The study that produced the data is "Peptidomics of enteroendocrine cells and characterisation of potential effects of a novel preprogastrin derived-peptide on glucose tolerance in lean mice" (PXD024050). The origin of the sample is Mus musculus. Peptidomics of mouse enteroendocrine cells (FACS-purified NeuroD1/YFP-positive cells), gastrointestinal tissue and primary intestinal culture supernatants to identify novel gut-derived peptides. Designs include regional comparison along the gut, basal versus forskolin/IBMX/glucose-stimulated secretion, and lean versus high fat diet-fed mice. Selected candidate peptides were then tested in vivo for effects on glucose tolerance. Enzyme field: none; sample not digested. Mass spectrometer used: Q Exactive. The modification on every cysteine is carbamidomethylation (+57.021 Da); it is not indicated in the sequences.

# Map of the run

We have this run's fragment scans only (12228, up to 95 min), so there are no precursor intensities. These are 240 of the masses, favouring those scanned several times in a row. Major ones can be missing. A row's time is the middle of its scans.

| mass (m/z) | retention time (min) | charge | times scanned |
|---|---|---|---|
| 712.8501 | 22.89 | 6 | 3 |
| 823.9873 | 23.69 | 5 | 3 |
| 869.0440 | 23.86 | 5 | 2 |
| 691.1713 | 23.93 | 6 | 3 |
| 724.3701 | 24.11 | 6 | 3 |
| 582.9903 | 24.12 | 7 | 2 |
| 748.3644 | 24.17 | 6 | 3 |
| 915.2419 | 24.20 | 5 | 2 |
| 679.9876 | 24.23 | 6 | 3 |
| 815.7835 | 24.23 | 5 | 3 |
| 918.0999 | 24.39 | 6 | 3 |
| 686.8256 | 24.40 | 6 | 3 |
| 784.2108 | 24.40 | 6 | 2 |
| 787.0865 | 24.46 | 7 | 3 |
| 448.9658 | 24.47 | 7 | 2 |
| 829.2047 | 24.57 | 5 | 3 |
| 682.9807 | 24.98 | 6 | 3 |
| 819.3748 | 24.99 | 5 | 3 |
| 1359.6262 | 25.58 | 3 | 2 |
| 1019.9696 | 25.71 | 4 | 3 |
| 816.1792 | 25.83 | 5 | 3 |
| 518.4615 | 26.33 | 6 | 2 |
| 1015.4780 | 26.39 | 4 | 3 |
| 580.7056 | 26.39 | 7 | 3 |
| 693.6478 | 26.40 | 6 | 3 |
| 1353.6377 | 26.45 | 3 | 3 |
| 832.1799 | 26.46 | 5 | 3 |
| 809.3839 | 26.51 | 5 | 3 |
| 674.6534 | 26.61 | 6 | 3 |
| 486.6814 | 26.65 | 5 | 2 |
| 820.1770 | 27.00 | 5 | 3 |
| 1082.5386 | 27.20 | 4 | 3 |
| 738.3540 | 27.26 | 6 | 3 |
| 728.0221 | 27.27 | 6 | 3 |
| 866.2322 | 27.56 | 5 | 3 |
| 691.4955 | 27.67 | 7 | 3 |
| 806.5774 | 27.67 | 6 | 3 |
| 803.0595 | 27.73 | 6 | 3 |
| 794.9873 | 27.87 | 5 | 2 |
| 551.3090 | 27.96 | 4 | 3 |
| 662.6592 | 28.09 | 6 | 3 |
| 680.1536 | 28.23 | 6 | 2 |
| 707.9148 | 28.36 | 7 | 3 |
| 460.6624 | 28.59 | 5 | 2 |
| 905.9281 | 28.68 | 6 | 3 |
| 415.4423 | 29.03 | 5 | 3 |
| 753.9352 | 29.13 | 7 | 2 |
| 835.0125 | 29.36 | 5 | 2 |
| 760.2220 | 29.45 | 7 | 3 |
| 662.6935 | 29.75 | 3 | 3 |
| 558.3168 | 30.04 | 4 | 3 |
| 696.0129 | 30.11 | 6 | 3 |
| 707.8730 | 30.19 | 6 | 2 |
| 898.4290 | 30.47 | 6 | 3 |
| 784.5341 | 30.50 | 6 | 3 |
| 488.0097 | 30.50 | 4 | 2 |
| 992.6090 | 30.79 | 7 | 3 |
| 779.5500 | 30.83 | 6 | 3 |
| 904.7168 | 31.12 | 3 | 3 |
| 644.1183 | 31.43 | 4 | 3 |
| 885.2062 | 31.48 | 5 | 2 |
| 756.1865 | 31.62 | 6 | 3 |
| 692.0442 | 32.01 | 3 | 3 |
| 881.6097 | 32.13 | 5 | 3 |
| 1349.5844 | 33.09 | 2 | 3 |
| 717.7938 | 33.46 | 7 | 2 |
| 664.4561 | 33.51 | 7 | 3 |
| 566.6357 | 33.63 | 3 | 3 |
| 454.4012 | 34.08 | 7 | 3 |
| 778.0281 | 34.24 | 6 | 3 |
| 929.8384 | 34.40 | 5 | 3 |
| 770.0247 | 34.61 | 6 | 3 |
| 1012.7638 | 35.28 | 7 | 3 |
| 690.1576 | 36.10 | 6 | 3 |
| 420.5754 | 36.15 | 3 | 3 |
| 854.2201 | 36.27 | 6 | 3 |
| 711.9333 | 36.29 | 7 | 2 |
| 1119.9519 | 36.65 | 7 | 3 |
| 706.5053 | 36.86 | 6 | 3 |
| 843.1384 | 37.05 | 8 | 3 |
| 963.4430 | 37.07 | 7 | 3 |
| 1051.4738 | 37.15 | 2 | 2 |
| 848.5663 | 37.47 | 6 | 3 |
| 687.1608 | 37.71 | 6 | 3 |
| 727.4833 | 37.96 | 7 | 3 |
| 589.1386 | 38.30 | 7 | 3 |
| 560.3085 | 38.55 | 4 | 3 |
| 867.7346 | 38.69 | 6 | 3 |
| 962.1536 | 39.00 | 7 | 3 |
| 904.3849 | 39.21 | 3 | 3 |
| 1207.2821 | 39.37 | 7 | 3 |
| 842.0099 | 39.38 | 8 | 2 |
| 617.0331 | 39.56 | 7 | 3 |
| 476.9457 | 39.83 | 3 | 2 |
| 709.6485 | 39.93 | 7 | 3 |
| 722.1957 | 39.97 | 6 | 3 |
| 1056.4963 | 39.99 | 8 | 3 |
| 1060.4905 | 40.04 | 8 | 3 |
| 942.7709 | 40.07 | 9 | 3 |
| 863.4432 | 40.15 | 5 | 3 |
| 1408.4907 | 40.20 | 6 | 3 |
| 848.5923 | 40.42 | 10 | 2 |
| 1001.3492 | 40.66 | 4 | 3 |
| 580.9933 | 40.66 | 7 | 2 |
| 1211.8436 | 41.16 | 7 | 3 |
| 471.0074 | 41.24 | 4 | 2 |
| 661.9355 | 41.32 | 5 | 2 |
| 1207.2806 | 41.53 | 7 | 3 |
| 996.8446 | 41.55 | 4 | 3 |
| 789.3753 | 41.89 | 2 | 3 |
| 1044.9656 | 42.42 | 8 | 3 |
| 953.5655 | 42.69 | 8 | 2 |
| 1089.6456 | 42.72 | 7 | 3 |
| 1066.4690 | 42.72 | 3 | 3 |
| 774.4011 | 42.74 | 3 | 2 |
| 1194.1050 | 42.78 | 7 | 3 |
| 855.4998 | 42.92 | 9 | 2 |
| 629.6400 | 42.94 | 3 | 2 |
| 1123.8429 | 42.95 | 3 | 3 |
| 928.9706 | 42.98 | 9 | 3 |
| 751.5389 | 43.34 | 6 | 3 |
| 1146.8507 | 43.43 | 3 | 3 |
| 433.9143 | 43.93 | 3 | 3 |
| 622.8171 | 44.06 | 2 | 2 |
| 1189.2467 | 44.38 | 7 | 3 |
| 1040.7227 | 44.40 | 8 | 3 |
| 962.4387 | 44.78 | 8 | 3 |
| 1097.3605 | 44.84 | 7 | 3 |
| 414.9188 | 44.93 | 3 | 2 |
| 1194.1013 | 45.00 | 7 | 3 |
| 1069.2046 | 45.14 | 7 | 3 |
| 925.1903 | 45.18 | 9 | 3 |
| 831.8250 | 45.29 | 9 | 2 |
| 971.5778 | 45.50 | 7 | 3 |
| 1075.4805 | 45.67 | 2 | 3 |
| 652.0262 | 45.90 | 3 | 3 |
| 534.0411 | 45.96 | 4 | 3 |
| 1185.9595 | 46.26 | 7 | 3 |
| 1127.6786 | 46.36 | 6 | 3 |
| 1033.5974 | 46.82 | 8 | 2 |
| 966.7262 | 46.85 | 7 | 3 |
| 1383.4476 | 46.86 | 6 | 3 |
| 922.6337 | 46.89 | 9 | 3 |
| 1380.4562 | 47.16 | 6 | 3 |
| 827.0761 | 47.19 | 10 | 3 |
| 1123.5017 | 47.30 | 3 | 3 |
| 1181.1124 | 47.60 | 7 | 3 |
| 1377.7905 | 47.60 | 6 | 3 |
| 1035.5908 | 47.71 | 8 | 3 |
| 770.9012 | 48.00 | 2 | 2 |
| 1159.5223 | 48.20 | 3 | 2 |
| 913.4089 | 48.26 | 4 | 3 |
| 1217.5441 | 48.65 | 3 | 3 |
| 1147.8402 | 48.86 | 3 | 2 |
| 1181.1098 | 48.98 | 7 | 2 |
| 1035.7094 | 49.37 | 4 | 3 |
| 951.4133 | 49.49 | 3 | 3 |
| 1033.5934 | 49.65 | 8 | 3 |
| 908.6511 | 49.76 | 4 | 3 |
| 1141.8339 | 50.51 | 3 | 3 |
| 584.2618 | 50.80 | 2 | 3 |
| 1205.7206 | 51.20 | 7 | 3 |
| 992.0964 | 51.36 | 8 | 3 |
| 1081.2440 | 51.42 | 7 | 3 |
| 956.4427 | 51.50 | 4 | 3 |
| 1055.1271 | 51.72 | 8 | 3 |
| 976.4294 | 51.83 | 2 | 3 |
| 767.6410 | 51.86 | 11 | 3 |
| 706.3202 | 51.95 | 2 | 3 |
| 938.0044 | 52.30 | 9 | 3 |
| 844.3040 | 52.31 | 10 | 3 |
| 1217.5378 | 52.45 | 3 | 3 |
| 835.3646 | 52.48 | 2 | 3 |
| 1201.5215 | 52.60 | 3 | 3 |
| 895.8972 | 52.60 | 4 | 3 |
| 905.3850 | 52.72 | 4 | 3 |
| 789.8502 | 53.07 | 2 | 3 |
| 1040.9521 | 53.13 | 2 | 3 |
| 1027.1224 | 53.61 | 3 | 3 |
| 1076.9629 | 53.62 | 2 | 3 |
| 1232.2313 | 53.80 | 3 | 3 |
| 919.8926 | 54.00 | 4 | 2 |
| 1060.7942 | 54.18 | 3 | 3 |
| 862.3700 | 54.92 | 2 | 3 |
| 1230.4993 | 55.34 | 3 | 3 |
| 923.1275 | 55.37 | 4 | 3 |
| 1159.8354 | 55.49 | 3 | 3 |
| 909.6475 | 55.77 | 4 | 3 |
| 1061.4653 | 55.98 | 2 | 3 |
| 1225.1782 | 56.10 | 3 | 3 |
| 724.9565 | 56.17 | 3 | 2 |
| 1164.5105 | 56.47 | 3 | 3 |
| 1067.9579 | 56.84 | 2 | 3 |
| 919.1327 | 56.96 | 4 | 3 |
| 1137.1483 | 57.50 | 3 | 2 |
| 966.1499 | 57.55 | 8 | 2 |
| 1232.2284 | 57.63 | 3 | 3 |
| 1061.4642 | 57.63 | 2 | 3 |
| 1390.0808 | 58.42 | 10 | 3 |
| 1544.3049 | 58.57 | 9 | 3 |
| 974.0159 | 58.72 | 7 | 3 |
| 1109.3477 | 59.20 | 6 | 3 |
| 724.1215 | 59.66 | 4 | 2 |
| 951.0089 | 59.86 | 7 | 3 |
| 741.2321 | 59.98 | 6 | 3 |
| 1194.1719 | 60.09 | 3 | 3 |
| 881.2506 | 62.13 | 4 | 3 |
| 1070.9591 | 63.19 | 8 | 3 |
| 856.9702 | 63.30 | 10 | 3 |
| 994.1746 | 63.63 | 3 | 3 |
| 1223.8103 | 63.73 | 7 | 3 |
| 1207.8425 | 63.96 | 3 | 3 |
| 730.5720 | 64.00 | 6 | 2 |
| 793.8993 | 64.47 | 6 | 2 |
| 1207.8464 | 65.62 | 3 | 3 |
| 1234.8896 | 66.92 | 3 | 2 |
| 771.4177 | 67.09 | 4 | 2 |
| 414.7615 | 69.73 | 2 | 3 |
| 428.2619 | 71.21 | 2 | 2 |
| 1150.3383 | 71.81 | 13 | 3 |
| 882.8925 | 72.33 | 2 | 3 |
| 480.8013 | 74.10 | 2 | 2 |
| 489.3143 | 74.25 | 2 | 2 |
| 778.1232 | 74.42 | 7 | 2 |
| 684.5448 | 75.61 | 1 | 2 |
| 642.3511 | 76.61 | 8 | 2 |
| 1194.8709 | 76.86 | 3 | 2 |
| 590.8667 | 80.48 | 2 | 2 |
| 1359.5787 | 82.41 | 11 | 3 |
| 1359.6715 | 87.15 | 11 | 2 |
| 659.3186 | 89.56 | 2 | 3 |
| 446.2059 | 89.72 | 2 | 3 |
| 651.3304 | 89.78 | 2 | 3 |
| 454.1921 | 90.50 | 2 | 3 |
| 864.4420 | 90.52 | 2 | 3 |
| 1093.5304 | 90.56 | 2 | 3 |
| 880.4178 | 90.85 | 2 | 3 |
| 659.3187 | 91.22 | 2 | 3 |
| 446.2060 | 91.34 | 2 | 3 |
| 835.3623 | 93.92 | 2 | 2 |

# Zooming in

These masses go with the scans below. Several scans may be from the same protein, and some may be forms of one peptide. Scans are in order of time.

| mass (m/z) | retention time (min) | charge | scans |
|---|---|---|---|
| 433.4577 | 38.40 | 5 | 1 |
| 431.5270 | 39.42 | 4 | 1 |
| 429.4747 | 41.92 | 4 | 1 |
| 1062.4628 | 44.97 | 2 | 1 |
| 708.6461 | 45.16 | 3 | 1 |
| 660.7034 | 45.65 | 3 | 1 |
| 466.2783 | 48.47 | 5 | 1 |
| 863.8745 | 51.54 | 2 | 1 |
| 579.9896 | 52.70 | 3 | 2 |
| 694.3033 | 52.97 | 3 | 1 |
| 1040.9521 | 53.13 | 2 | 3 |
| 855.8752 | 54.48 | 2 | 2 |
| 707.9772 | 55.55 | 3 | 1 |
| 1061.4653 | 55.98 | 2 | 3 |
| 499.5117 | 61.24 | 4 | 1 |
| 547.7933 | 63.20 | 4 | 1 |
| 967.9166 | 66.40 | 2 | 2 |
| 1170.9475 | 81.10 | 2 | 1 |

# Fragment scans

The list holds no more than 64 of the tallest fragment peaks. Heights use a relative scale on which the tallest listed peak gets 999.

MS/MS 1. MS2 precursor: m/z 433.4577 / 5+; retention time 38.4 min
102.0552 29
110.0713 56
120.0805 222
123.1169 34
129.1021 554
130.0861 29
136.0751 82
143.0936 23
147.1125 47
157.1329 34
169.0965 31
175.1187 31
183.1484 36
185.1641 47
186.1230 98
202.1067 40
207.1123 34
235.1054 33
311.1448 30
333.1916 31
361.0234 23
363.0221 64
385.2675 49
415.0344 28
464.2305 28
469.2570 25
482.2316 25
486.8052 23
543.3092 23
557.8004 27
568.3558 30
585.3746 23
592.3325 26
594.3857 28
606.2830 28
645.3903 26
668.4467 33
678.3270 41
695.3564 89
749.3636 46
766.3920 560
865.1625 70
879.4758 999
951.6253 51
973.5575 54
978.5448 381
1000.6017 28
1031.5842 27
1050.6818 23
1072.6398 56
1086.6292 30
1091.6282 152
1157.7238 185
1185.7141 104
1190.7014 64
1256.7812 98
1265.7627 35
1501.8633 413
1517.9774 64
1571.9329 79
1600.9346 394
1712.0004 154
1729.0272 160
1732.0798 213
Likeliest peptide: GKFMKPGKVVLVLAGRYSGR, 0.98
From: Large ribosomal subunit protein eL27 (Rpl27, P61358)
Ion assignments: Imm-F at 120.0805 | Imm-Y at 136.0751 | b2-NH3 at 169.0965 | y1 at 175.1187 | b2 at 186.1230 | b3 at 333.1916 | b4 at 464.2305 | y4 at 482.2316 | y12++ at 645.3903 | y6-NH3 at 678.3270 | y6 at 695.3564 | y7-NH3 at 749.3636 | y7 at 766.3920 | y8 at 879.4758 | b9 at 973.5575 | y9 at 978.5448 | b10 at 1072.6398 | y10 at 1091.6282 | a11 at 1157.7238 | b11 at 1185.7141 | y11 at 1190.7014 | y15 at 1571.9329

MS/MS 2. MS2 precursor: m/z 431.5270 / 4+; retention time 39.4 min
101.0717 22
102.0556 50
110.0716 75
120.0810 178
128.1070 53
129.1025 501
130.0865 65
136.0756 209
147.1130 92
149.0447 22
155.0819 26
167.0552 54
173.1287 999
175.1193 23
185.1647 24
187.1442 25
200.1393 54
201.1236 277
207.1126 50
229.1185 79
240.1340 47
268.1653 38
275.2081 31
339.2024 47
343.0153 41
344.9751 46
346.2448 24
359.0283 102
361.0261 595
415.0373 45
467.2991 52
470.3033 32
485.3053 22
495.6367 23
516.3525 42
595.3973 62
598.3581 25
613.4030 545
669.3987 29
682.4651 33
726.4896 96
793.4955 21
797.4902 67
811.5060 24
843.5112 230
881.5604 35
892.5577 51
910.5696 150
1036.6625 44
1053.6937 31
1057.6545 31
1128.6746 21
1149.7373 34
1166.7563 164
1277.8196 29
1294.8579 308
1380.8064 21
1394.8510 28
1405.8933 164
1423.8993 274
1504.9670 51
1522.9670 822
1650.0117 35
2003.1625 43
Likeliest peptide: SIVEKIQAKLPGIAKK, 0.99
From: Reticulon-3 (Rtn3, Q9ES97)
Ion assignments: Imm-Q at 101.0717 | Imm-E at 102.0556 | y1-H2O at 129.1025 | y1-NH3 at 130.0865 | y1 at 147.1130 | int. PG at 155.0819 | a2 at 173.1287 | int. AK at 200.1393 | b2 at 201.1236 | int. VE at 229.1185 | int. LPG at 268.1653 | y2 at 275.2081 | int. PGIA at 339.2024 | y3 at 346.2448 | int. PGIAK at 467.2991 | y5 at 516.3525 | y6 at 613.4030 | y7 at 726.4896 | y11-NH3 at 1149.7373 | y11 at 1166.7563 | y12 at 1294.8579 | y13-H2O at 1405.8933 | y13 at 1423.8993 | y14-H2O at 1504.9670 | y14 at 1522.9670

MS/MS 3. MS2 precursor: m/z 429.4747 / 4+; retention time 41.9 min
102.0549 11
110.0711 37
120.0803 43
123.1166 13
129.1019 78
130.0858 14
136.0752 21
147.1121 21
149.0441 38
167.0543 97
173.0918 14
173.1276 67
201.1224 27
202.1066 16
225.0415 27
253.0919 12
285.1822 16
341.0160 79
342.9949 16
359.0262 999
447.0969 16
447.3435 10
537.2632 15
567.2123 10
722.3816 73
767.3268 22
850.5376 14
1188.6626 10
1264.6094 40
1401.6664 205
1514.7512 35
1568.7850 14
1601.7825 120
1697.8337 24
Likeliest peptide: LSLHDAENIGKENFK, 0.99
From: Long-chain-fatty-acid--CoA ligase 5 (Acsl5, Q8JZR0)
Ion assignments: Imm-E at 102.0549 | Imm-H at 110.0711 | Imm-F at 120.0803 | y1-H2O at 129.1019 | y1-NH3 at 130.0858 | y1 at 147.1121 | a2 at 173.1276 | b2 at 201.1224 | y4 at 537.2632 | y6 at 722.3816 | y11 at 1264.6094 | y12 at 1401.6664 | y13 at 1514.7512 | y14 at 1601.7825

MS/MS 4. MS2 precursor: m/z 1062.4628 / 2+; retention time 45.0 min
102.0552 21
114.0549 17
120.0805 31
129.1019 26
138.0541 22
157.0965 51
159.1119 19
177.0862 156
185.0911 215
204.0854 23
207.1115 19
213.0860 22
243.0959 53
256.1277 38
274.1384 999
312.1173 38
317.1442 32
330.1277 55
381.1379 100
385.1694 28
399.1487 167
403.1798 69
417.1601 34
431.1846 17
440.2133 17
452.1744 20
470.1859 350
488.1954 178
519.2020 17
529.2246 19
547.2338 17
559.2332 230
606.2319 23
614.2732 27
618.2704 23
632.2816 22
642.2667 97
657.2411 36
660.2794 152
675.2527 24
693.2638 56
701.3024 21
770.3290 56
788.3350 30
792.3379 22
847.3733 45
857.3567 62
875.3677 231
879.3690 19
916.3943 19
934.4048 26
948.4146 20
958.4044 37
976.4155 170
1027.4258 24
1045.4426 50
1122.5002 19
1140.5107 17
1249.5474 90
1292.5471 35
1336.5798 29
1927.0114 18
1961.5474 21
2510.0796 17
Likeliest peptide: [Acetyl]-AESSAATQSPSVSSSSSGAEPSA, 0.99
From: Reticulon-3 (Rtn3, Q9ES97)
Ion assignments: Imm-E at 102.0552 | b1 at 114.0549 | int. SP-CO at 157.0965 | y2 at 177.0862 | int. SP at 185.0911 | b2 at 243.0959 | y3-H2O at 256.1277 | y3 at 274.1384 | b3-H2O at 312.1173 | int. TQS at 317.1442 | b3 at 330.1277 | y4-H2O at 385.1694 | b4-H2O at 399.1487 | y4 at 403.1798 | b4 at 417.1601 | b5-H2O at 470.1859 | b5 at 488.1954 | b6 at 559.2332 | y7 at 618.2704 | a7 at 632.2816 | b7-H2O at 642.2667 | b7 at 660.2794 | b8-H2O at 770.3290 | b8 at 788.3350 | y9 at 792.3379 | a9 at 847.3733 | b9-H2O at 857.3567 | b9 at 875.3677 | y10 at 879.3690 | b12-H2O at 1140.5107 | y14 at 1249.5474 | y15 at 1336.5798

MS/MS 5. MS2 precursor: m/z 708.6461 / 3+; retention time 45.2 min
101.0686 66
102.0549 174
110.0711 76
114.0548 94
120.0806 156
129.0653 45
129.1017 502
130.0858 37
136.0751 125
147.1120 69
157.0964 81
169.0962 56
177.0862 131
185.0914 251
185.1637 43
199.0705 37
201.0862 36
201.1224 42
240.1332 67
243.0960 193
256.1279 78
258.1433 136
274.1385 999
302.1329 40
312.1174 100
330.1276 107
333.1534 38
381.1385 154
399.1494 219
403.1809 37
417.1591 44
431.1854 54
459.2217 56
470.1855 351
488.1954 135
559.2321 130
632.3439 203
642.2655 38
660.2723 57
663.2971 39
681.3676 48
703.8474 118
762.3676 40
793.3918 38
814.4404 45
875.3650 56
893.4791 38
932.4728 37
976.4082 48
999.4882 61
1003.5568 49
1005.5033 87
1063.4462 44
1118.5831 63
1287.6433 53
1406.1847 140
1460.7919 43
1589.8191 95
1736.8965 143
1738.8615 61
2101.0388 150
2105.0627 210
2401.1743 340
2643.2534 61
Same neutral mass as scan 4, in a different charge state and at about the same time. Recurring here: scan 4's b3, b4, b5, b6, b9, y2, y3 and y4.
Likeliest peptide: [Acetyl]-AESSAATQSPSVSSSSSGAEPSA, 0.99
From: Reticulon-3 (Rtn3, Q9ES97)
Ion assignments: Imm-E at 102.0549 | b1 at 114.0548 | y2 at 177.0862 | b2 at 243.0960 | y3-H2O at 256.1279 | y3 at 274.1385 | a3 at 302.1329 | b3-H2O at 312.1174 | b3 at 330.1276 | b4-H2O at 399.1494 | y4 at 403.1809 | b4 at 417.1591 | b5-H2O at 470.1855 | b5 at 488.1954 | b6 at 559.2321 | b7-H2O at 642.2655 | b9 at 875.3650

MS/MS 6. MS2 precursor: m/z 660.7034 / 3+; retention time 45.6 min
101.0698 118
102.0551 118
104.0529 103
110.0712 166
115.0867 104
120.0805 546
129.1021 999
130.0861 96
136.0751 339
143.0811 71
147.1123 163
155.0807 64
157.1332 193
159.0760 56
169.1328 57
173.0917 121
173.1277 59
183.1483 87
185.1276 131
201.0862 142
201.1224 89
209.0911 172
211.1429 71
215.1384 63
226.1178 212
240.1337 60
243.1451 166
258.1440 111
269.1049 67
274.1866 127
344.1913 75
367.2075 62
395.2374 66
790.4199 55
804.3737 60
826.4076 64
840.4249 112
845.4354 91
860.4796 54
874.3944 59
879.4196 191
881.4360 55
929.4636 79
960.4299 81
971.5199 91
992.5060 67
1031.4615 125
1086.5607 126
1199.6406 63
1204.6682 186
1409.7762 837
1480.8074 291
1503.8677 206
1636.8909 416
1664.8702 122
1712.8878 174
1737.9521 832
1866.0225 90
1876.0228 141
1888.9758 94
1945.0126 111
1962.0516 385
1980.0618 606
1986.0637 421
Likeliest peptide: NKTGVAPIIDVVRSGYYK, 0.99
From: Large ribosomal subunit protein uL15 (Rpl27a, P14115)
Ion assignments: y1-H2O at 129.1021 | y1-NH3 at 130.0861 | Imm-Y at 136.0751 | y1 at 147.1123 | b2-NH3 at 226.1178 | int. TGV-H2O at 240.1337 | b2 at 243.1451 | int. TGV at 258.1440 | b3 at 344.1913 | y16-H2O++ at 860.4796 | y8 at 971.5199 | y9 at 1086.5607 | y10 at 1199.6406 | y12 at 1409.7762 | y13 at 1480.8074 | y15 at 1636.8909 | y16 at 1737.9521 | y17 at 1866.0225

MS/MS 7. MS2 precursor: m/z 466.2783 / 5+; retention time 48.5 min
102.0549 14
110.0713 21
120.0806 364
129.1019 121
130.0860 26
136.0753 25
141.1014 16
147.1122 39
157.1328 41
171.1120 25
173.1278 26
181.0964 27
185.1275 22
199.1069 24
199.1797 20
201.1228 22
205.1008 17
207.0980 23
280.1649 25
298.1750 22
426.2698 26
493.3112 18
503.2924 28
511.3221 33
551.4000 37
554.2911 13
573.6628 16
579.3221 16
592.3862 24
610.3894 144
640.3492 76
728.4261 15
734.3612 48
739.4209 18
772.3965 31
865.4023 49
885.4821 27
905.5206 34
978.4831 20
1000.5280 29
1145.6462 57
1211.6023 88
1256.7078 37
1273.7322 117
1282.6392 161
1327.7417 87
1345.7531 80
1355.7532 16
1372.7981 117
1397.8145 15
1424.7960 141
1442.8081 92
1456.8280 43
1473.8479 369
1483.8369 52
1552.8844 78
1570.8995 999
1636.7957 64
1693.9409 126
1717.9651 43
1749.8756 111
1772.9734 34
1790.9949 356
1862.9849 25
Likeliest peptide: ALKPTVFPTVPRLLNRVYDK, 0.90
From: Long-chain-fatty-acid--CoA ligase 5 (Acsl5, Q8JZR0)
Ion assignments: Imm-F at 120.0806 | y1-H2O at 129.1019 | y1-NH3 at 130.0860 | Imm-Y at 136.0753 | y1 at 147.1122 | a2 at 157.1328 | int. PT-CO at 171.1120 | int. TV-CO at 173.1278 | int. PT-H2O at 181.0964 | b2 at 185.1275 | int. PT at 199.1069 | int. TV at 201.1228 | int. PTV-H2O at 280.1649 | int. PTV at 298.1750 | int. KPTV at 426.2698 | b5-H2O at 493.3112 | b5 at 511.3221 | b6 at 610.3894 | y12-H2O++ at 728.4261 | y10-NH3 at 1256.7078 | y10 at 1273.7322 | y11 at 1372.7981 | y12-NH3 at 1456.8280 | y12 at 1473.8479 | y13-H2O at 1552.8844 | y13 at 1570.8995 | y14 at 1717.9651

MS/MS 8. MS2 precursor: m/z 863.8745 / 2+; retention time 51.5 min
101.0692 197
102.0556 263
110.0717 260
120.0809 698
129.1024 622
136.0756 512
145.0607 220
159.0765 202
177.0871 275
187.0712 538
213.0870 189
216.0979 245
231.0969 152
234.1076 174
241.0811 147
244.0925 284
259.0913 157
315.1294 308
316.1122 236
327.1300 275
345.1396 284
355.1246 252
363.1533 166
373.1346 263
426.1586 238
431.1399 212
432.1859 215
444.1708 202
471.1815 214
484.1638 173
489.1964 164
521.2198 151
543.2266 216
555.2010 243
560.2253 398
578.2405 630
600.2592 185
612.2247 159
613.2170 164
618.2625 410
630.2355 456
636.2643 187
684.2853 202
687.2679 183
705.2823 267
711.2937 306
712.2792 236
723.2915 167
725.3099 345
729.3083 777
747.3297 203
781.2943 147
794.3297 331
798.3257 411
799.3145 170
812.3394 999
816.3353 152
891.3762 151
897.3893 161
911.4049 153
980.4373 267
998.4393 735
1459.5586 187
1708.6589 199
Likeliest peptide: GEEDQAVSVSFGGTEGSA, 0.99
From: Defensin, alpha, 42 (Defa42, D3YX03)
Ion assignments: Imm-Q at 101.0692 | Imm-E at 102.0556 | Imm-F at 120.0809 | int. GS at 145.0607 | a2 at 159.0765 | y2 at 177.0871 | b2 at 187.0712 | int. TE-H2O at 213.0870 | y3-H2O at 216.0979 | int. TE at 231.0969 | y3 at 234.1076 | int. EE-H2O at 241.0811 | int. DQ at 244.0925 | int. EE at 259.0913 | int. DQA at 315.1294 | b3 at 316.1122 | y4-H2O at 345.1396 | int. EDQ-H2O at 355.1246 | y4 at 363.1533 | int. EDQ at 373.1346 | b4 at 431.1399 | int. EDQA at 444.1708 | y6 at 521.2198 | y7-H2O at 560.2253 | y7 at 578.2405 | b6-H2O at 612.2247 | b6 at 630.2355 | b7-H2O at 711.2937 | b7-NH3 at 712.2792 | y8 at 725.3099 | b7 at 729.3083 | y9-H2O at 794.3297 | b8-H2O at 798.3257 | b8-NH3 at 799.3145 | y9 at 812.3394 | b8 at 816.3353 | b9-H2O at 897.3893 | y10 at 911.4049 | y11-H2O at 980.4373 | y11 at 998.4393

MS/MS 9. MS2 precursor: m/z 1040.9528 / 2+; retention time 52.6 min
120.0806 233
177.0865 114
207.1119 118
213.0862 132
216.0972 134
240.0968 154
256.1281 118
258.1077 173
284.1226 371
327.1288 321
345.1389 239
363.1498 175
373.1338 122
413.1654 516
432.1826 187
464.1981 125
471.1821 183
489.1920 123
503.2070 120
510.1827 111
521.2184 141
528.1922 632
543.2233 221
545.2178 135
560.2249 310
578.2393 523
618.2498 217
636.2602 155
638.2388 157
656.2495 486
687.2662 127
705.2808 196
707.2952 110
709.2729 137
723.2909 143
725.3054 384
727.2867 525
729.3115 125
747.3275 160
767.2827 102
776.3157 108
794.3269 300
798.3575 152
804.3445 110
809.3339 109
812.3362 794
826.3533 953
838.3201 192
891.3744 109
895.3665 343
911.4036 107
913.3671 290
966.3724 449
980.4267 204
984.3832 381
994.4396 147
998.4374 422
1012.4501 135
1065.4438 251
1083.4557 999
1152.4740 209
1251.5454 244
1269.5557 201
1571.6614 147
Relative to scan 8, the neutral mass is about 354.16 Da heavier. The peaks in common include scan 8's y2, y4, y6, y7, y8, y9, y10 and y11. Moved by the same mass: that scan's b6 to 984.3832 (b9 here), b7 to 1083.4557 (b10 here).
Likeliest peptide: EQPGEEDQAVSVSFGGTEGSA, 0.80; or EQPGEDEQAVSVSFGGTEGSA, 0.20
From: Defensin, alpha, 42 (Defa42, D3YX03), if the peptide is right
Ion assignments, taking the likeliest candidate: Imm-F at 120.0806 | y2 at 177.0865 | y3-H2O at 216.0972 | b2-H2O at 240.0968 | b2 at 258.1077 | int. PGE at 284.1226 | y4-H2O at 345.1389 | y4 at 363.1498 | int. EDQ at 373.1338 | int. PGEE at 413.1654 | y5 at 464.1981 | y6-H2O at 503.2070 | y6 at 521.2184 | int. PGEED at 528.1922 | y7-H2O at 560.2249 | y7 at 578.2393 | int. PGEEDQ at 656.2495 | y8-H2O at 707.2952 | y8 at 725.3054 | b7-H2O at 767.2827 | y9-H2O at 794.3269 | y9 at 812.3362 | y10 at 911.4036 | b9-H2O at 966.3724 | y11-H2O at 980.4267 | b9 at 984.3832 | y11 at 998.4374 | b10-H2O at 1065.4438 | b10 at 1083.4557 | b11-H2O at 1152.4740 | b12-H2O at 1251.5454 | b12 at 1269.5557

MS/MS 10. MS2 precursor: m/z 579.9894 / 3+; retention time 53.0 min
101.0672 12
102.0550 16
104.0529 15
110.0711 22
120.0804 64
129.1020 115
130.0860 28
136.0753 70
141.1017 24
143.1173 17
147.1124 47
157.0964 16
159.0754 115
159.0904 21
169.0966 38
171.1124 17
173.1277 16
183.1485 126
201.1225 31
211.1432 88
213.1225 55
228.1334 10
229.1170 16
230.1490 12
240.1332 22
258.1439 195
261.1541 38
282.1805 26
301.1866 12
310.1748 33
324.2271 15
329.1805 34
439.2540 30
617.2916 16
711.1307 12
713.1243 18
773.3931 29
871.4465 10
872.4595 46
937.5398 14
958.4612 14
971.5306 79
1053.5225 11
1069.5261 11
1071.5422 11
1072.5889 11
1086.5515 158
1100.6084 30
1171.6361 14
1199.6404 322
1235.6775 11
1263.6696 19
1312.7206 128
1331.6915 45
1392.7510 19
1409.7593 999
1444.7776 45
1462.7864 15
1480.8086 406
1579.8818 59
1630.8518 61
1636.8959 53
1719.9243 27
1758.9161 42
Against scan 6, the neutral mass is about 242.14 Da lighter. Recurring here: scan 6's y1, y8, y9, y10, y12, y13 and y15.
Likeliest peptide: TGVAPIIDVVRSGYYK, 0.99
From: Large ribosomal subunit protein uL15 (Rpl27a, P14115)
Ion assignments: y1-H2O at 129.1020 | y1-NH3 at 130.0860 | Imm-Y at 136.0753 | int. AP-CO at 141.1017 | int. VA-CO at 143.1173 | y1 at 147.1124 | int. GV at 157.0964 | b2 at 159.0754 | int. AP at 169.0966 | int. VA at 171.1124 | int. PI-CO at 183.1485 | int. ID-CO at 201.1225 | int. PI at 211.1432 | int. GVA at 228.1334 | int. ID at 229.1170 | a3 at 230.1490 | b3-H2O at 240.1332 | b3 at 258.1439 | int. API at 282.1805 | a4 at 301.1866 | y2 at 310.1748 | int. PII at 324.2271 | b4 at 329.1805 | int. PIID at 439.2540 | y5 at 617.2916 | y6 at 773.3931 | y7 at 872.4595 | y8 at 971.5306 | y9-NH3 at 1069.5261 | y9 at 1086.5515 | y10 at 1199.6404 | y11 at 1312.7206 | y12-NH3 at 1392.7510 | y12 at 1409.7593 | y13-H2O at 1462.7864 | y13 at 1480.8086 | y14 at 1579.8818 | y15 at 1636.8959

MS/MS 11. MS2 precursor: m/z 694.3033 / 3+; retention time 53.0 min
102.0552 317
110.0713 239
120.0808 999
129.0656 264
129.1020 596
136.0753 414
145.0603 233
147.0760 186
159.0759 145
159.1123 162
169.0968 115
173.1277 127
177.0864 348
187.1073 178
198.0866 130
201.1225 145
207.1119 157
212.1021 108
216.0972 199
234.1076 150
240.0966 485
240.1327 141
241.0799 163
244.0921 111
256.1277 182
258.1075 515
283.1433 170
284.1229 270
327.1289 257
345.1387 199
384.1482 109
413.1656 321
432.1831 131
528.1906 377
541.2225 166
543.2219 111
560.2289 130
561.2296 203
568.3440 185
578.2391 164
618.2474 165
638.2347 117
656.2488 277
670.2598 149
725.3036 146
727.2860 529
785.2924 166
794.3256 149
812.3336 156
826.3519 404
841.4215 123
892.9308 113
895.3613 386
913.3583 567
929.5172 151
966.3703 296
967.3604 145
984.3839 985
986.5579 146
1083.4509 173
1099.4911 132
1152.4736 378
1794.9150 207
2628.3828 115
Compared with scan 8, this peptide measures about 354.15 Da heavier. Recurring here: that scan's y2, y3, y7, y8 and y9. Shifted by that mass: scan 8's b2 to 541.2225 (b5 here), b3 to 670.2598 (b6 here), b4 to 785.2924 (b7 here), b6 to 984.3839 (b9 here), b7 to 1083.4509 (b10 here).
Likeliest peptide: EQPGEEDQAVSVSFGGTEGSA, 0.99
From: Defensin, alpha, 42 (Defa42, D3YX03)
Ion assignments: a1 at 102.0552 | Imm-F at 120.0808 | int. GS at 145.0603 | y2-H2O at 159.0759 | int. VS-CO at 159.1123 | int. VS-H2O at 169.0968 | y2 at 177.0864 | int. VS at 187.1073 | y3-H2O at 216.0972 | y3 at 234.1076 | b2-H2O at 240.0966 | b2-NH3 at 241.0799 | int. DQ at 244.0921 | b2 at 258.1075 | int. PGE at 284.1229 | y4-H2O at 345.1387 | int. PGEE at 413.1656 | int. PGEED at 528.1906 | b5 at 541.2225 | y7-H2O at 560.2289 | y7 at 578.2391 | int. PGEEDQ at 656.2488 | b6 at 670.2598 | y8 at 725.3036 | b7 at 785.2924 | y9-H2O at 794.3256 | y9 at 812.3336 | b8 at 913.3583 | b9-H2O at 966.3703 | b9-NH3 at 967.3604 | b9 at 984.3839 | b10 at 1083.4509 | b11-H2O at 1152.4736

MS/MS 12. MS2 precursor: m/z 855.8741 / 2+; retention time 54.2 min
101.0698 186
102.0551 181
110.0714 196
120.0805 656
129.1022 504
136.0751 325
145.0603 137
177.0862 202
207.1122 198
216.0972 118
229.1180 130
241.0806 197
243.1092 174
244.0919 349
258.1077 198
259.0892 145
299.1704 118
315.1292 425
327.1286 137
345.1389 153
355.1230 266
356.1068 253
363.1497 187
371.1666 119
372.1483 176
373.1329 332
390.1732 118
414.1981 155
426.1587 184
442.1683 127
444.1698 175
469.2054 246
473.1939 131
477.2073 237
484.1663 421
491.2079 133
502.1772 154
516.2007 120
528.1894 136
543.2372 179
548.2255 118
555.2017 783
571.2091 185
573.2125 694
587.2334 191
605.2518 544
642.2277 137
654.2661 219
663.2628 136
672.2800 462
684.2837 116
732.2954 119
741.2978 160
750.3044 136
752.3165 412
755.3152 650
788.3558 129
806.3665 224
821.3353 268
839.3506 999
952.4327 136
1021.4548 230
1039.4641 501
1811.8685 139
Likeliest peptide: EEDQAVSISFGGQEGSA, 0.99
From: Defensin alpha 4 (Defa4, P28311) (or a close relative)
Ion assignments: Imm-Q at 101.0698 | a1 at 102.0551 | Imm-F at 120.0805 | int. GS at 145.0603 | y2 at 177.0862 | y3-H2O at 216.0972 | b2-H2O at 241.0806 | int. GGQ at 243.1092 | int. DQ at 244.0919 | int. QE at 258.1077 | b2 at 259.0892 | int. QAV at 299.1704 | int. DQA at 315.1292 | y4-H2O at 345.1389 | int. EDQ-H2O at 355.1230 | b3-H2O at 356.1068 | y4 at 363.1497 | int. GGQE at 372.1483 | int. EDQ at 373.1329 | int. FGGQ at 390.1732 | int. DQAV at 414.1981 | int. EDQA at 444.1698 | y5-H2O at 473.1939 | b4-H2O at 484.1663 | y5 at 491.2079 | b4 at 502.1772 | y6 at 548.2255 | b5-H2O at 555.2017 | b5 at 573.2125 | y7-H2O at 587.2334 | y7 at 605.2518 | b6-H2O at 654.2661 | b6 at 672.2800 | b7-H2O at 741.2978 | y8 at 752.3165 | y9-H2O at 821.3353 | y9 at 839.3506 | y10 at 952.4327 | y11-H2O at 1021.4548 | y11 at 1039.4641

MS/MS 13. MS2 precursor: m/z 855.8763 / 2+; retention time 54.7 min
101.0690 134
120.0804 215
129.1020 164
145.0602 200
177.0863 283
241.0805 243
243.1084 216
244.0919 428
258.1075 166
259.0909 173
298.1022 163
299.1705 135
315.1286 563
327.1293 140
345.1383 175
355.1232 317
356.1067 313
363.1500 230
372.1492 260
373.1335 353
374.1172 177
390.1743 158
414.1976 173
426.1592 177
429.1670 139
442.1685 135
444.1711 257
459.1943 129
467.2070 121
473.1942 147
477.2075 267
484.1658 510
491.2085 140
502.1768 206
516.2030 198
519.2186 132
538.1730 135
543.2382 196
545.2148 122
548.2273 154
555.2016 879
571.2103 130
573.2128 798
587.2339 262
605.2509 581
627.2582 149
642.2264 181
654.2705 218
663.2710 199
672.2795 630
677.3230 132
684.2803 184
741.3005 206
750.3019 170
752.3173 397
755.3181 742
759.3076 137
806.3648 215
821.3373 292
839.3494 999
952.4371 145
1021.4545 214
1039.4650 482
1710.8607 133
Same precursor as scan 12. Shared peaks include scan 12's y4, y5, y6, y7, y8, y9, y10 and y11.
Likeliest peptide: EEDQAVSISFGGQEGSA, 0.99
From: Defensin alpha 4 (Defa4, P28311) (or a close relative)
Ion assignments: Imm-Q at 101.0690 | Imm-F at 120.0804 | int. GS at 145.0602 | y2 at 177.0863 | b2-H2O at 241.0805 | int. GGQ at 243.1084 | int. DQ at 244.0919 | int. QE at 258.1075 | b2 at 259.0909 | int. QAV at 299.1705 | int. DQA at 315.1286 | y4-H2O at 345.1383 | int. EDQ-H2O at 355.1232 | b3-H2O at 356.1067 | y4 at 363.1500 | int. GGQE at 372.1492 | int. EDQ at 373.1335 | b3 at 374.1172 | int. FGGQ at 390.1743 | int. DQAV at 414.1976 | int. EDQA at 444.1711 | y5-H2O at 473.1942 | b4-H2O at 484.1658 | y5 at 491.2085 | b4 at 502.1768 | a5 at 545.2148 | y6 at 548.2273 | b5-H2O at 555.2016 | b5 at 573.2128 | y7-H2O at 587.2339 | y7 at 605.2509 | b6-H2O at 654.2705 | b6 at 672.2795 | b7-H2O at 741.3005 | y8 at 752.3173 | b7 at 759.3076 | y9-H2O at 821.3373 | y9 at 839.3494 | y10 at 952.4371 | y11-H2O at 1021.4545 | y11 at 1039.4650

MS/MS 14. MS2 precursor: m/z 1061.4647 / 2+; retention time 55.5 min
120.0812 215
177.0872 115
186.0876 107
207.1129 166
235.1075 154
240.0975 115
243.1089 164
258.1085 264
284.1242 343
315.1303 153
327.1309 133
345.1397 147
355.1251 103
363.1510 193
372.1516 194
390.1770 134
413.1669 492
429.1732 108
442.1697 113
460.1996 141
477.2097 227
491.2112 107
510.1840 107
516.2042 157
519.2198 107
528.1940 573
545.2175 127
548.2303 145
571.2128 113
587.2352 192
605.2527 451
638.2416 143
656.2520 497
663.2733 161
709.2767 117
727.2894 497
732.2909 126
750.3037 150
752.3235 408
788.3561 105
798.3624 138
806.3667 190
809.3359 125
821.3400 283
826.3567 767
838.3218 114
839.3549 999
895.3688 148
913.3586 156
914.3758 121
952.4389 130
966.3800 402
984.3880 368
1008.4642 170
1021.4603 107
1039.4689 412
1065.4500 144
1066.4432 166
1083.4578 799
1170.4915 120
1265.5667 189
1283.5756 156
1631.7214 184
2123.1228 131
Against scan 13, the neutral mass is about 411.18 Da heavier. The peaks in common include that scan's y4, y5, y6, y7, y8, y9, y10 and y11. Moved by the same mass: scan 13's b4 to 913.3586 (b8 here), b5 to 984.3880 (b9 here), b6 to 1083.4578 (b10 here), b7 to 1170.4915 (b11 here).
Likeliest peptide: EQPGEEDQAVSISFGGQEGSA, 0.75; or EQPGEDEQAVSISFGGQEGSA, 0.20
From: Defensin alpha 4 (Defa4, P28311) (or a close relative), if the peptide is right
Ion assignments, taking the likeliest candidate: Imm-F at 120.0812 | y2 at 177.0872 | int. GQ at 186.0876 | int. SF-CO at 207.1129 | int. SF at 235.1075 | b2-H2O at 240.0975 | int. GGQ at 243.1089 | b2 at 258.1085 | int. PGE at 284.1242 | int. DQA at 315.1303 | y4-H2O at 345.1397 | y4 at 363.1510 | int. GGQE at 372.1516 | int. FGGQ at 390.1770 | int. PGEE at 413.1669 | y5 at 491.2112 | int. PGEED at 528.1940 | y6 at 548.2303 | y7 at 605.2527 | int. PGEEDQ at 656.2520 | y8 at 752.3235 | y9-H2O at 821.3400 | y9 at 839.3549 | b8 at 913.3586 | y10 at 952.4389 | b9-H2O at 966.3800 | b9 at 984.3880 | y11-H2O at 1021.4603 | y11 at 1039.4689 | b10-H2O at 1065.4500 | b10-NH3 at 1066.4432 | b10 at 1083.4578 | b11 at 1170.4915 | b12-H2O at 1265.5667 | b12 at 1283.5756 | b16 at 1631.7214

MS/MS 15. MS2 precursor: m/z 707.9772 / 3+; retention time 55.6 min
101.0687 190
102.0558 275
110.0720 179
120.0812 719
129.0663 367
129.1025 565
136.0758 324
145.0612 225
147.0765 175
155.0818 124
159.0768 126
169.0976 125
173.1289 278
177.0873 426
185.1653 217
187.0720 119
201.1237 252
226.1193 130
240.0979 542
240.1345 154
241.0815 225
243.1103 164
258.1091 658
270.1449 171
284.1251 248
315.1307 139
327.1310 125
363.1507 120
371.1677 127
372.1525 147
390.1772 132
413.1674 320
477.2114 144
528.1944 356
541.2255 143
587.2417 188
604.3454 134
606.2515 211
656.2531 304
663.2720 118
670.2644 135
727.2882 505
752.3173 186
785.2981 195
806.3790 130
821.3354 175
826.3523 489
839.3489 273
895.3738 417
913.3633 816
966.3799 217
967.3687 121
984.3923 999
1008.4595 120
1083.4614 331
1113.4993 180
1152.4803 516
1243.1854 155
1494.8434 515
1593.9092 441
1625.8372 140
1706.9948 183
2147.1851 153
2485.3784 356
Relative to scan 13, the neutral mass is about 411.17 Da heavier. Recurring here: that scan's y2, y4, y8 and y9. Shifted by that mass: that scan's b2 to 670.2644 (b6 here), b3 to 785.2981 (b7 here), b4 to 913.3633 (b8 here), b5 to 984.3923 (b9 here), b6 to 1083.4614 (b10 here).
Likeliest peptide: EQPGEEDQAVSISFGGQEGSA, 0.99
From: Defensin alpha 4 (Defa4, P28311) (or a close relative)
Ion assignments: a1 at 102.0558 | Imm-F at 120.0812 | int. GS at 145.0612 | int. PG at 155.0818 | y2-H2O at 159.0768 | int. SI-CO at 173.1289 | y2 at 177.0873 | int. GE at 187.0720 | int. SI at 201.1237 | int. QP at 226.1193 | b2-H2O at 240.0979 | b2-NH3 at 241.0815 | int. GGQ at 243.1103 | b2 at 258.1091 | int. PGE at 284.1251 | int. DQA at 315.1307 | y4 at 363.1507 | int. GGQE at 372.1525 | int. FGGQ at 390.1772 | int. PGEE at 413.1674 | int. PGEED at 528.1944 | b5 at 541.2255 | y7-H2O at 587.2417 | int. PGEEDQ at 656.2531 | b6 at 670.2644 | y8 at 752.3173 | b7 at 785.2981 | y9-H2O at 821.3354 | y9 at 839.3489 | b8 at 913.3633 | b9-H2O at 966.3799 | b9-NH3 at 967.3687 | b9 at 984.3923 | b10 at 1083.4614 | b11-H2O at 1152.4803

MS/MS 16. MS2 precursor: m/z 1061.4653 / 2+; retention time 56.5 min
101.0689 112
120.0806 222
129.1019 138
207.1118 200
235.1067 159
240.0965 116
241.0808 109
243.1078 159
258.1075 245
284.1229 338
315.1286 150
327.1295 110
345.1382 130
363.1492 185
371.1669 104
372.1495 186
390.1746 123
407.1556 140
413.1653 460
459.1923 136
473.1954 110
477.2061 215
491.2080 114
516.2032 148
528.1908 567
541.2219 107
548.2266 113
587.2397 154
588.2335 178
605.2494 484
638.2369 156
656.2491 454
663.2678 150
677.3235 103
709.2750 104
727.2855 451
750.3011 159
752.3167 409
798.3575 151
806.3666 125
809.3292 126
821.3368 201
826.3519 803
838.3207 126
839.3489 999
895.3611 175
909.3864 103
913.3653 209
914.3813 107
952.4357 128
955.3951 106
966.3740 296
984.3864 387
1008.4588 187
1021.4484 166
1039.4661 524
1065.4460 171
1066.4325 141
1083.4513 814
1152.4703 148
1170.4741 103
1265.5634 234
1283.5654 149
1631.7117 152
Same neutral mass as scan 15, in a different charge state. Recurring here: scan 15's b2, b5, b9, b10, y4, y8 and y9.
Likeliest peptide: EQPGEEDQAVSISFGGQEGSA, 0.85; or EQPGEDEQAVSISFGGQEGSA, 0.15
From: Defensin alpha 4 (Defa4, P28311) (or a close relative)
Ion assignments, taking the likeliest candidate: Imm-Q at 101.0689 | Imm-F at 120.0806 | int. SF-CO at 207.1118 | int. SF at 235.1067 | b2-H2O at 240.0965 | b2-NH3 at 241.0808 | int. GGQ at 243.1078 | b2 at 258.1075 | int. PGE at 284.1229 | int. DQA at 315.1286 | y4-H2O at 345.1382 | y4 at 363.1492 | int. GGQE at 372.1495 | int. FGGQ at 390.1746 | int. PGEE at 413.1653 | y5-H2O at 473.1954 | y5 at 491.2080 | int. PGEED at 528.1908 | b5 at 541.2219 | y6 at 548.2266 | y7-H2O at 587.2397 | y7 at 605.2494 | int. PGEEDQ at 656.2491 | y8 at 752.3167 | y9-H2O at 821.3368 | y9 at 839.3489 | y10 at 952.4357 | b9-H2O at 966.3740 | b9 at 984.3864 | y11-H2O at 1021.4484 | y11 at 1039.4661 | b10-H2O at 1065.4460 | b10-NH3 at 1066.4325 | b10 at 1083.4513 | b11-H2O at 1152.4703 | b11 at 1170.4741 | b12-H2O at 1265.5634 | b12 at 1283.5654 | b16 at 1631.7117

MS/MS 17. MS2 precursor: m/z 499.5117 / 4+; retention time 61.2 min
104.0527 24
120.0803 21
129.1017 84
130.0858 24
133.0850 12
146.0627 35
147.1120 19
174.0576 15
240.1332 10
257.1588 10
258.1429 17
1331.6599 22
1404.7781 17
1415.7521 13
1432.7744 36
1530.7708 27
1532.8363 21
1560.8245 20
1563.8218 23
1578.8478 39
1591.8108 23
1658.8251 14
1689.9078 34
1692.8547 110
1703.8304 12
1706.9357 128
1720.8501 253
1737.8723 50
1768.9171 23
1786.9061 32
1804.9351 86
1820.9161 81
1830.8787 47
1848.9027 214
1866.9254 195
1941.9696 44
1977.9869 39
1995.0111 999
Likeliest peptide: [Acetyl]-MDGLRQRFERFLEQK, 0.90
From: Receptor expression-enhancing protein 6 (Reep6, Q9JM62)
Ion assignments: Imm-M at 104.0527 | Imm-F at 120.0803 | y1-H2O at 129.1017 | y1-NH3 at 130.0858 | a1 at 146.0627 | y1 at 147.1120 | b1 at 174.0576 | y2-H2O at 257.1588 | y2-NH3 at 258.1429 | b10 at 1331.6599 | a12 at 1563.8218 | b12 at 1591.8108 | y13-NH3 at 1689.9078 | a13 at 1692.8547 | b13-NH3 at 1703.8304 | y13 at 1706.9357 | b13 at 1720.8501 | y14-NH3 at 1804.9351 | a14 at 1820.9161 | b14 at 1848.9027 | precursor at 1995.0111

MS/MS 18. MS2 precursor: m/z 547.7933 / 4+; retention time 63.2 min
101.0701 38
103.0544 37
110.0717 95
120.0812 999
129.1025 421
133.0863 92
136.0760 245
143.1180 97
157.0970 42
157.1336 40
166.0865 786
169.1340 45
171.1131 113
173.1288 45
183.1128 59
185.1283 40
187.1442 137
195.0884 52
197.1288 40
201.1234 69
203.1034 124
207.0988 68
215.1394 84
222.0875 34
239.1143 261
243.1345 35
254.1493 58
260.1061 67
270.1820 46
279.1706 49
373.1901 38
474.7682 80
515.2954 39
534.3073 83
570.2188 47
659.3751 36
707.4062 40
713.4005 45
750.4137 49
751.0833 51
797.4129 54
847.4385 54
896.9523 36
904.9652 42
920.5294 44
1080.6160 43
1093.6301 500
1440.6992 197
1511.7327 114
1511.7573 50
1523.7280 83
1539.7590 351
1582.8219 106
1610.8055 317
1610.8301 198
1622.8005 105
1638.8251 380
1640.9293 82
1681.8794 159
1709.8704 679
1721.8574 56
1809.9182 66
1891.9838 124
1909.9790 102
Likeliest peptide: THSEDDKDLSKIAVVAVTIF, 0.90
From: Amphiregulin (Areg, P31955)
Ion assignments: Imm-H at 110.0717 | Imm-F at 120.0812 | int. AV-CO at 143.1180 | int. IA-CO at 157.1336 | y1 at 166.0865 | int. AV at 171.1131 | int. LS-CO at 173.1288 | int. LS-H2O at 183.1128 | int. IA at 185.1283 | int. TI-CO at 187.1442 | int. TI-H2O at 197.1288 | int. LS at 201.1234 | int. TI at 215.1394 | b2 at 239.1143 | int. AVV at 270.1820 | y2 at 279.1706 | b5 at 570.2188 | b17++ at 904.9652 | b13 at 1440.6992 | b14 at 1539.7590 | a15 at 1610.8301 | b15 at 1638.8251 | a16 at 1681.8794 | b16 at 1709.8704 | b18-H2O at 1891.9838 | b18 at 1909.9790

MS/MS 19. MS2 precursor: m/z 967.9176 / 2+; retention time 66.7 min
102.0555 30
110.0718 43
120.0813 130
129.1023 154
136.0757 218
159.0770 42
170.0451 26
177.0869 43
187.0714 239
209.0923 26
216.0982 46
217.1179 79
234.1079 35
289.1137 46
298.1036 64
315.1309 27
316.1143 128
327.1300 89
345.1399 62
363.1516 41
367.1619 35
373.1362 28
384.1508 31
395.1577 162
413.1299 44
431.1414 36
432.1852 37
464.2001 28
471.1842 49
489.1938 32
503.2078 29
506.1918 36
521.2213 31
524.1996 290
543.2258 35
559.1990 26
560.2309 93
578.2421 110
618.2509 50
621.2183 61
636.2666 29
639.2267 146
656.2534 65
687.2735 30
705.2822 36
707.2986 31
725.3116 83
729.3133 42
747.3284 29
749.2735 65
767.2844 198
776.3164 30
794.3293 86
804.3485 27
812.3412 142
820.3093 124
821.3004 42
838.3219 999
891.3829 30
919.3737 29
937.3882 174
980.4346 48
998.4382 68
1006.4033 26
Against scan 11, the neutral mass is about 146.07 Da lighter. The peaks in common include that scan's y2, y3, y7, y8 and y9. Shifted by that mass: scan 11's b5 to 395.1577 (b4 here), b6 to 524.1996 (b5 here), b7 to 639.2267 (b6 here), b8 to 767.2844 (b7 here), b9 to 838.3219 (b8 here).
Likeliest peptide: [Gln->pyro-Glu]-QPGEEDQAVSVSFGGTEGSA, 0.99
From: Defensin, alpha, 42 (Defa42, D3YX03)
Ion assignments: Imm-E at 102.0555 | Imm-F at 120.0813 | y2-H2O at 159.0770 | y2 at 177.0869 | int. GE at 187.0714 | b2 at 209.0923 | y3-H2O at 216.0982 | y3 at 234.1079 | int. GEE-H2O at 298.1036 | int. DQA at 315.1309 | int. GEE at 316.1143 | y4-H2O at 345.1399 | y4 at 363.1516 | a4 at 367.1619 | int. EDQ at 373.1362 | b4 at 395.1577 | int. GEED at 431.1414 | y5 at 464.2001 | y6-H2O at 503.2078 | b5-H2O at 506.1918 | y6 at 521.2213 | b5 at 524.1996 | y7-H2O at 560.2309 | y7 at 578.2421 | b6-H2O at 621.2183 | b6 at 639.2267 | int. PGEEDQ at 656.2534 | y8-H2O at 707.2986 | y8 at 725.3116 | b7-H2O at 749.2735 | b7 at 767.2844 | y9-H2O at 794.3293 | y9 at 812.3412 | b8-H2O at 820.3093 | b8-NH3 at 821.3004 | b8 at 838.3219 | b9-H2O at 919.3737 | b9 at 937.3882 | y11-H2O at 980.4346 | y11 at 998.4382 | b10-H2O at 1006.4033

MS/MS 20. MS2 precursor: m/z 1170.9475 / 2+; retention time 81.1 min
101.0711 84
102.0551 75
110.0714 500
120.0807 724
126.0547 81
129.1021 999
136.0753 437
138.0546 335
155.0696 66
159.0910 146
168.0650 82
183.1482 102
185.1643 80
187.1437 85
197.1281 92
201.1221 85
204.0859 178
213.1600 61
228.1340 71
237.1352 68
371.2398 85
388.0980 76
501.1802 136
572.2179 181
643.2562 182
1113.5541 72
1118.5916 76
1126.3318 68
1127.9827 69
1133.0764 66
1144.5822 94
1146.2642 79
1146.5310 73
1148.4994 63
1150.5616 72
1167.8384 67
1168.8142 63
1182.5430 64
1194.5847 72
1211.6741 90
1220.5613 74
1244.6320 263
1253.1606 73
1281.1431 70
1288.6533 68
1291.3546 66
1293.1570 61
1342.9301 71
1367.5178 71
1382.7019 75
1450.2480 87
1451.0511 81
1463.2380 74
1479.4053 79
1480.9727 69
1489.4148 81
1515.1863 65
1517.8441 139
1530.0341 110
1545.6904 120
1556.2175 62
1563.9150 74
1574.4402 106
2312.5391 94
Likeliest peptide: no reliable match

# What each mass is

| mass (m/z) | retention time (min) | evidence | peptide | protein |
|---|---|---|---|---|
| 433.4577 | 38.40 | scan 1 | GKFMKPGKVVLVLAGRYSGR | Rpl27 |
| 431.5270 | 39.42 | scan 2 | SIVEKIQAKLPGIAKK | Rtn3 |
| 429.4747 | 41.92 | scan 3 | LSLHDAENIGKENFK | Acsl5 |
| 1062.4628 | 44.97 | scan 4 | [Acetyl]-AESSAATQSPSVSSSSSGAEPSA | Rtn3 |
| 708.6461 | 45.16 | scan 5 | [Acetyl]-AESSAATQSPSVSSSSSGAEPSA | Rtn3 |
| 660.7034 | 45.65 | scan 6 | NKTGVAPIIDVVRSGYYK | Rpl27a |
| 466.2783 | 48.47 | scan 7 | ALKPTVFPTVPRLLNRVYDK | Acsl5 |
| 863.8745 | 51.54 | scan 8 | GEEDQAVSVSFGGTEGSA | Defa42 |
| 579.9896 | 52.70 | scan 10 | TGVAPIIDVVRSGYYK | Rpl27a |
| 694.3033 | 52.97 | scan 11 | EQPGEEDQAVSVSFGGTEGSA | Defa42 |
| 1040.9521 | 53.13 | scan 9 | EQPGEEDQAVSVSFGGTEGSA (uncertain) | Defa42, if the peptide is right |
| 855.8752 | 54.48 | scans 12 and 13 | EEDQAVSISFGGQEGSA | Defa4 (or a close relative) |
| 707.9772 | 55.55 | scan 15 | EQPGEEDQAVSISFGGQEGSA | Defa4 (or a close relative) |
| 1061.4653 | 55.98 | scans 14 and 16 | EQPGEEDQAVSISFGGQEGSA | Defa4 (or a close relative) |
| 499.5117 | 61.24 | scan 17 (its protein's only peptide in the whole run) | [Acetyl]-MDGLRQRFERFLEQK | Reep6 (rests on one peptide) |
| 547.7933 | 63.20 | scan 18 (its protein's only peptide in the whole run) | THSEDDKDLSKIAVVAVTIF | Areg (rests on one peptide) |
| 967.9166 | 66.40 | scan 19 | [Gln->pyro-Glu]-QPGEEDQAVSVSFGGTEGSA | Defa42 |
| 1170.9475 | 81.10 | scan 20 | unknown | - |

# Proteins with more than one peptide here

- Scans 2, 4 and 5: 2 peptides of Reticulon-3 (Rtn3, Q9ES97). These scans cover residues 2-24 and 946-961 of its 964 residues.
- Scans 3 and 7: 2 peptides of Long-chain-fatty-acid--CoA ligase 5 (Acsl5, Q8JZR0). These scans cover residues 231-245 and 342-361 of its 683 residues.
- Scans 6 and 10: 2 peptides of Large ribosomal subunit protein uL15 (Rpl27a, P14115). These scans cover residues 93-110 of its 148 residues.
- Scans 8, 11 and 19: 3 peptides of Defensin, alpha, 42 (Defa42, D3YX03). These scans cover residues 33-53 of its 116 residues. Scan 9 may belong here too.
- Scans 12, 13, 15 and 16: 2 peptides of Defensin alpha 4 (Defa4, P28311). These scans cover residues 33-53 of its 92 residues. Each could also come from a close relative. Scan 14 may belong here too.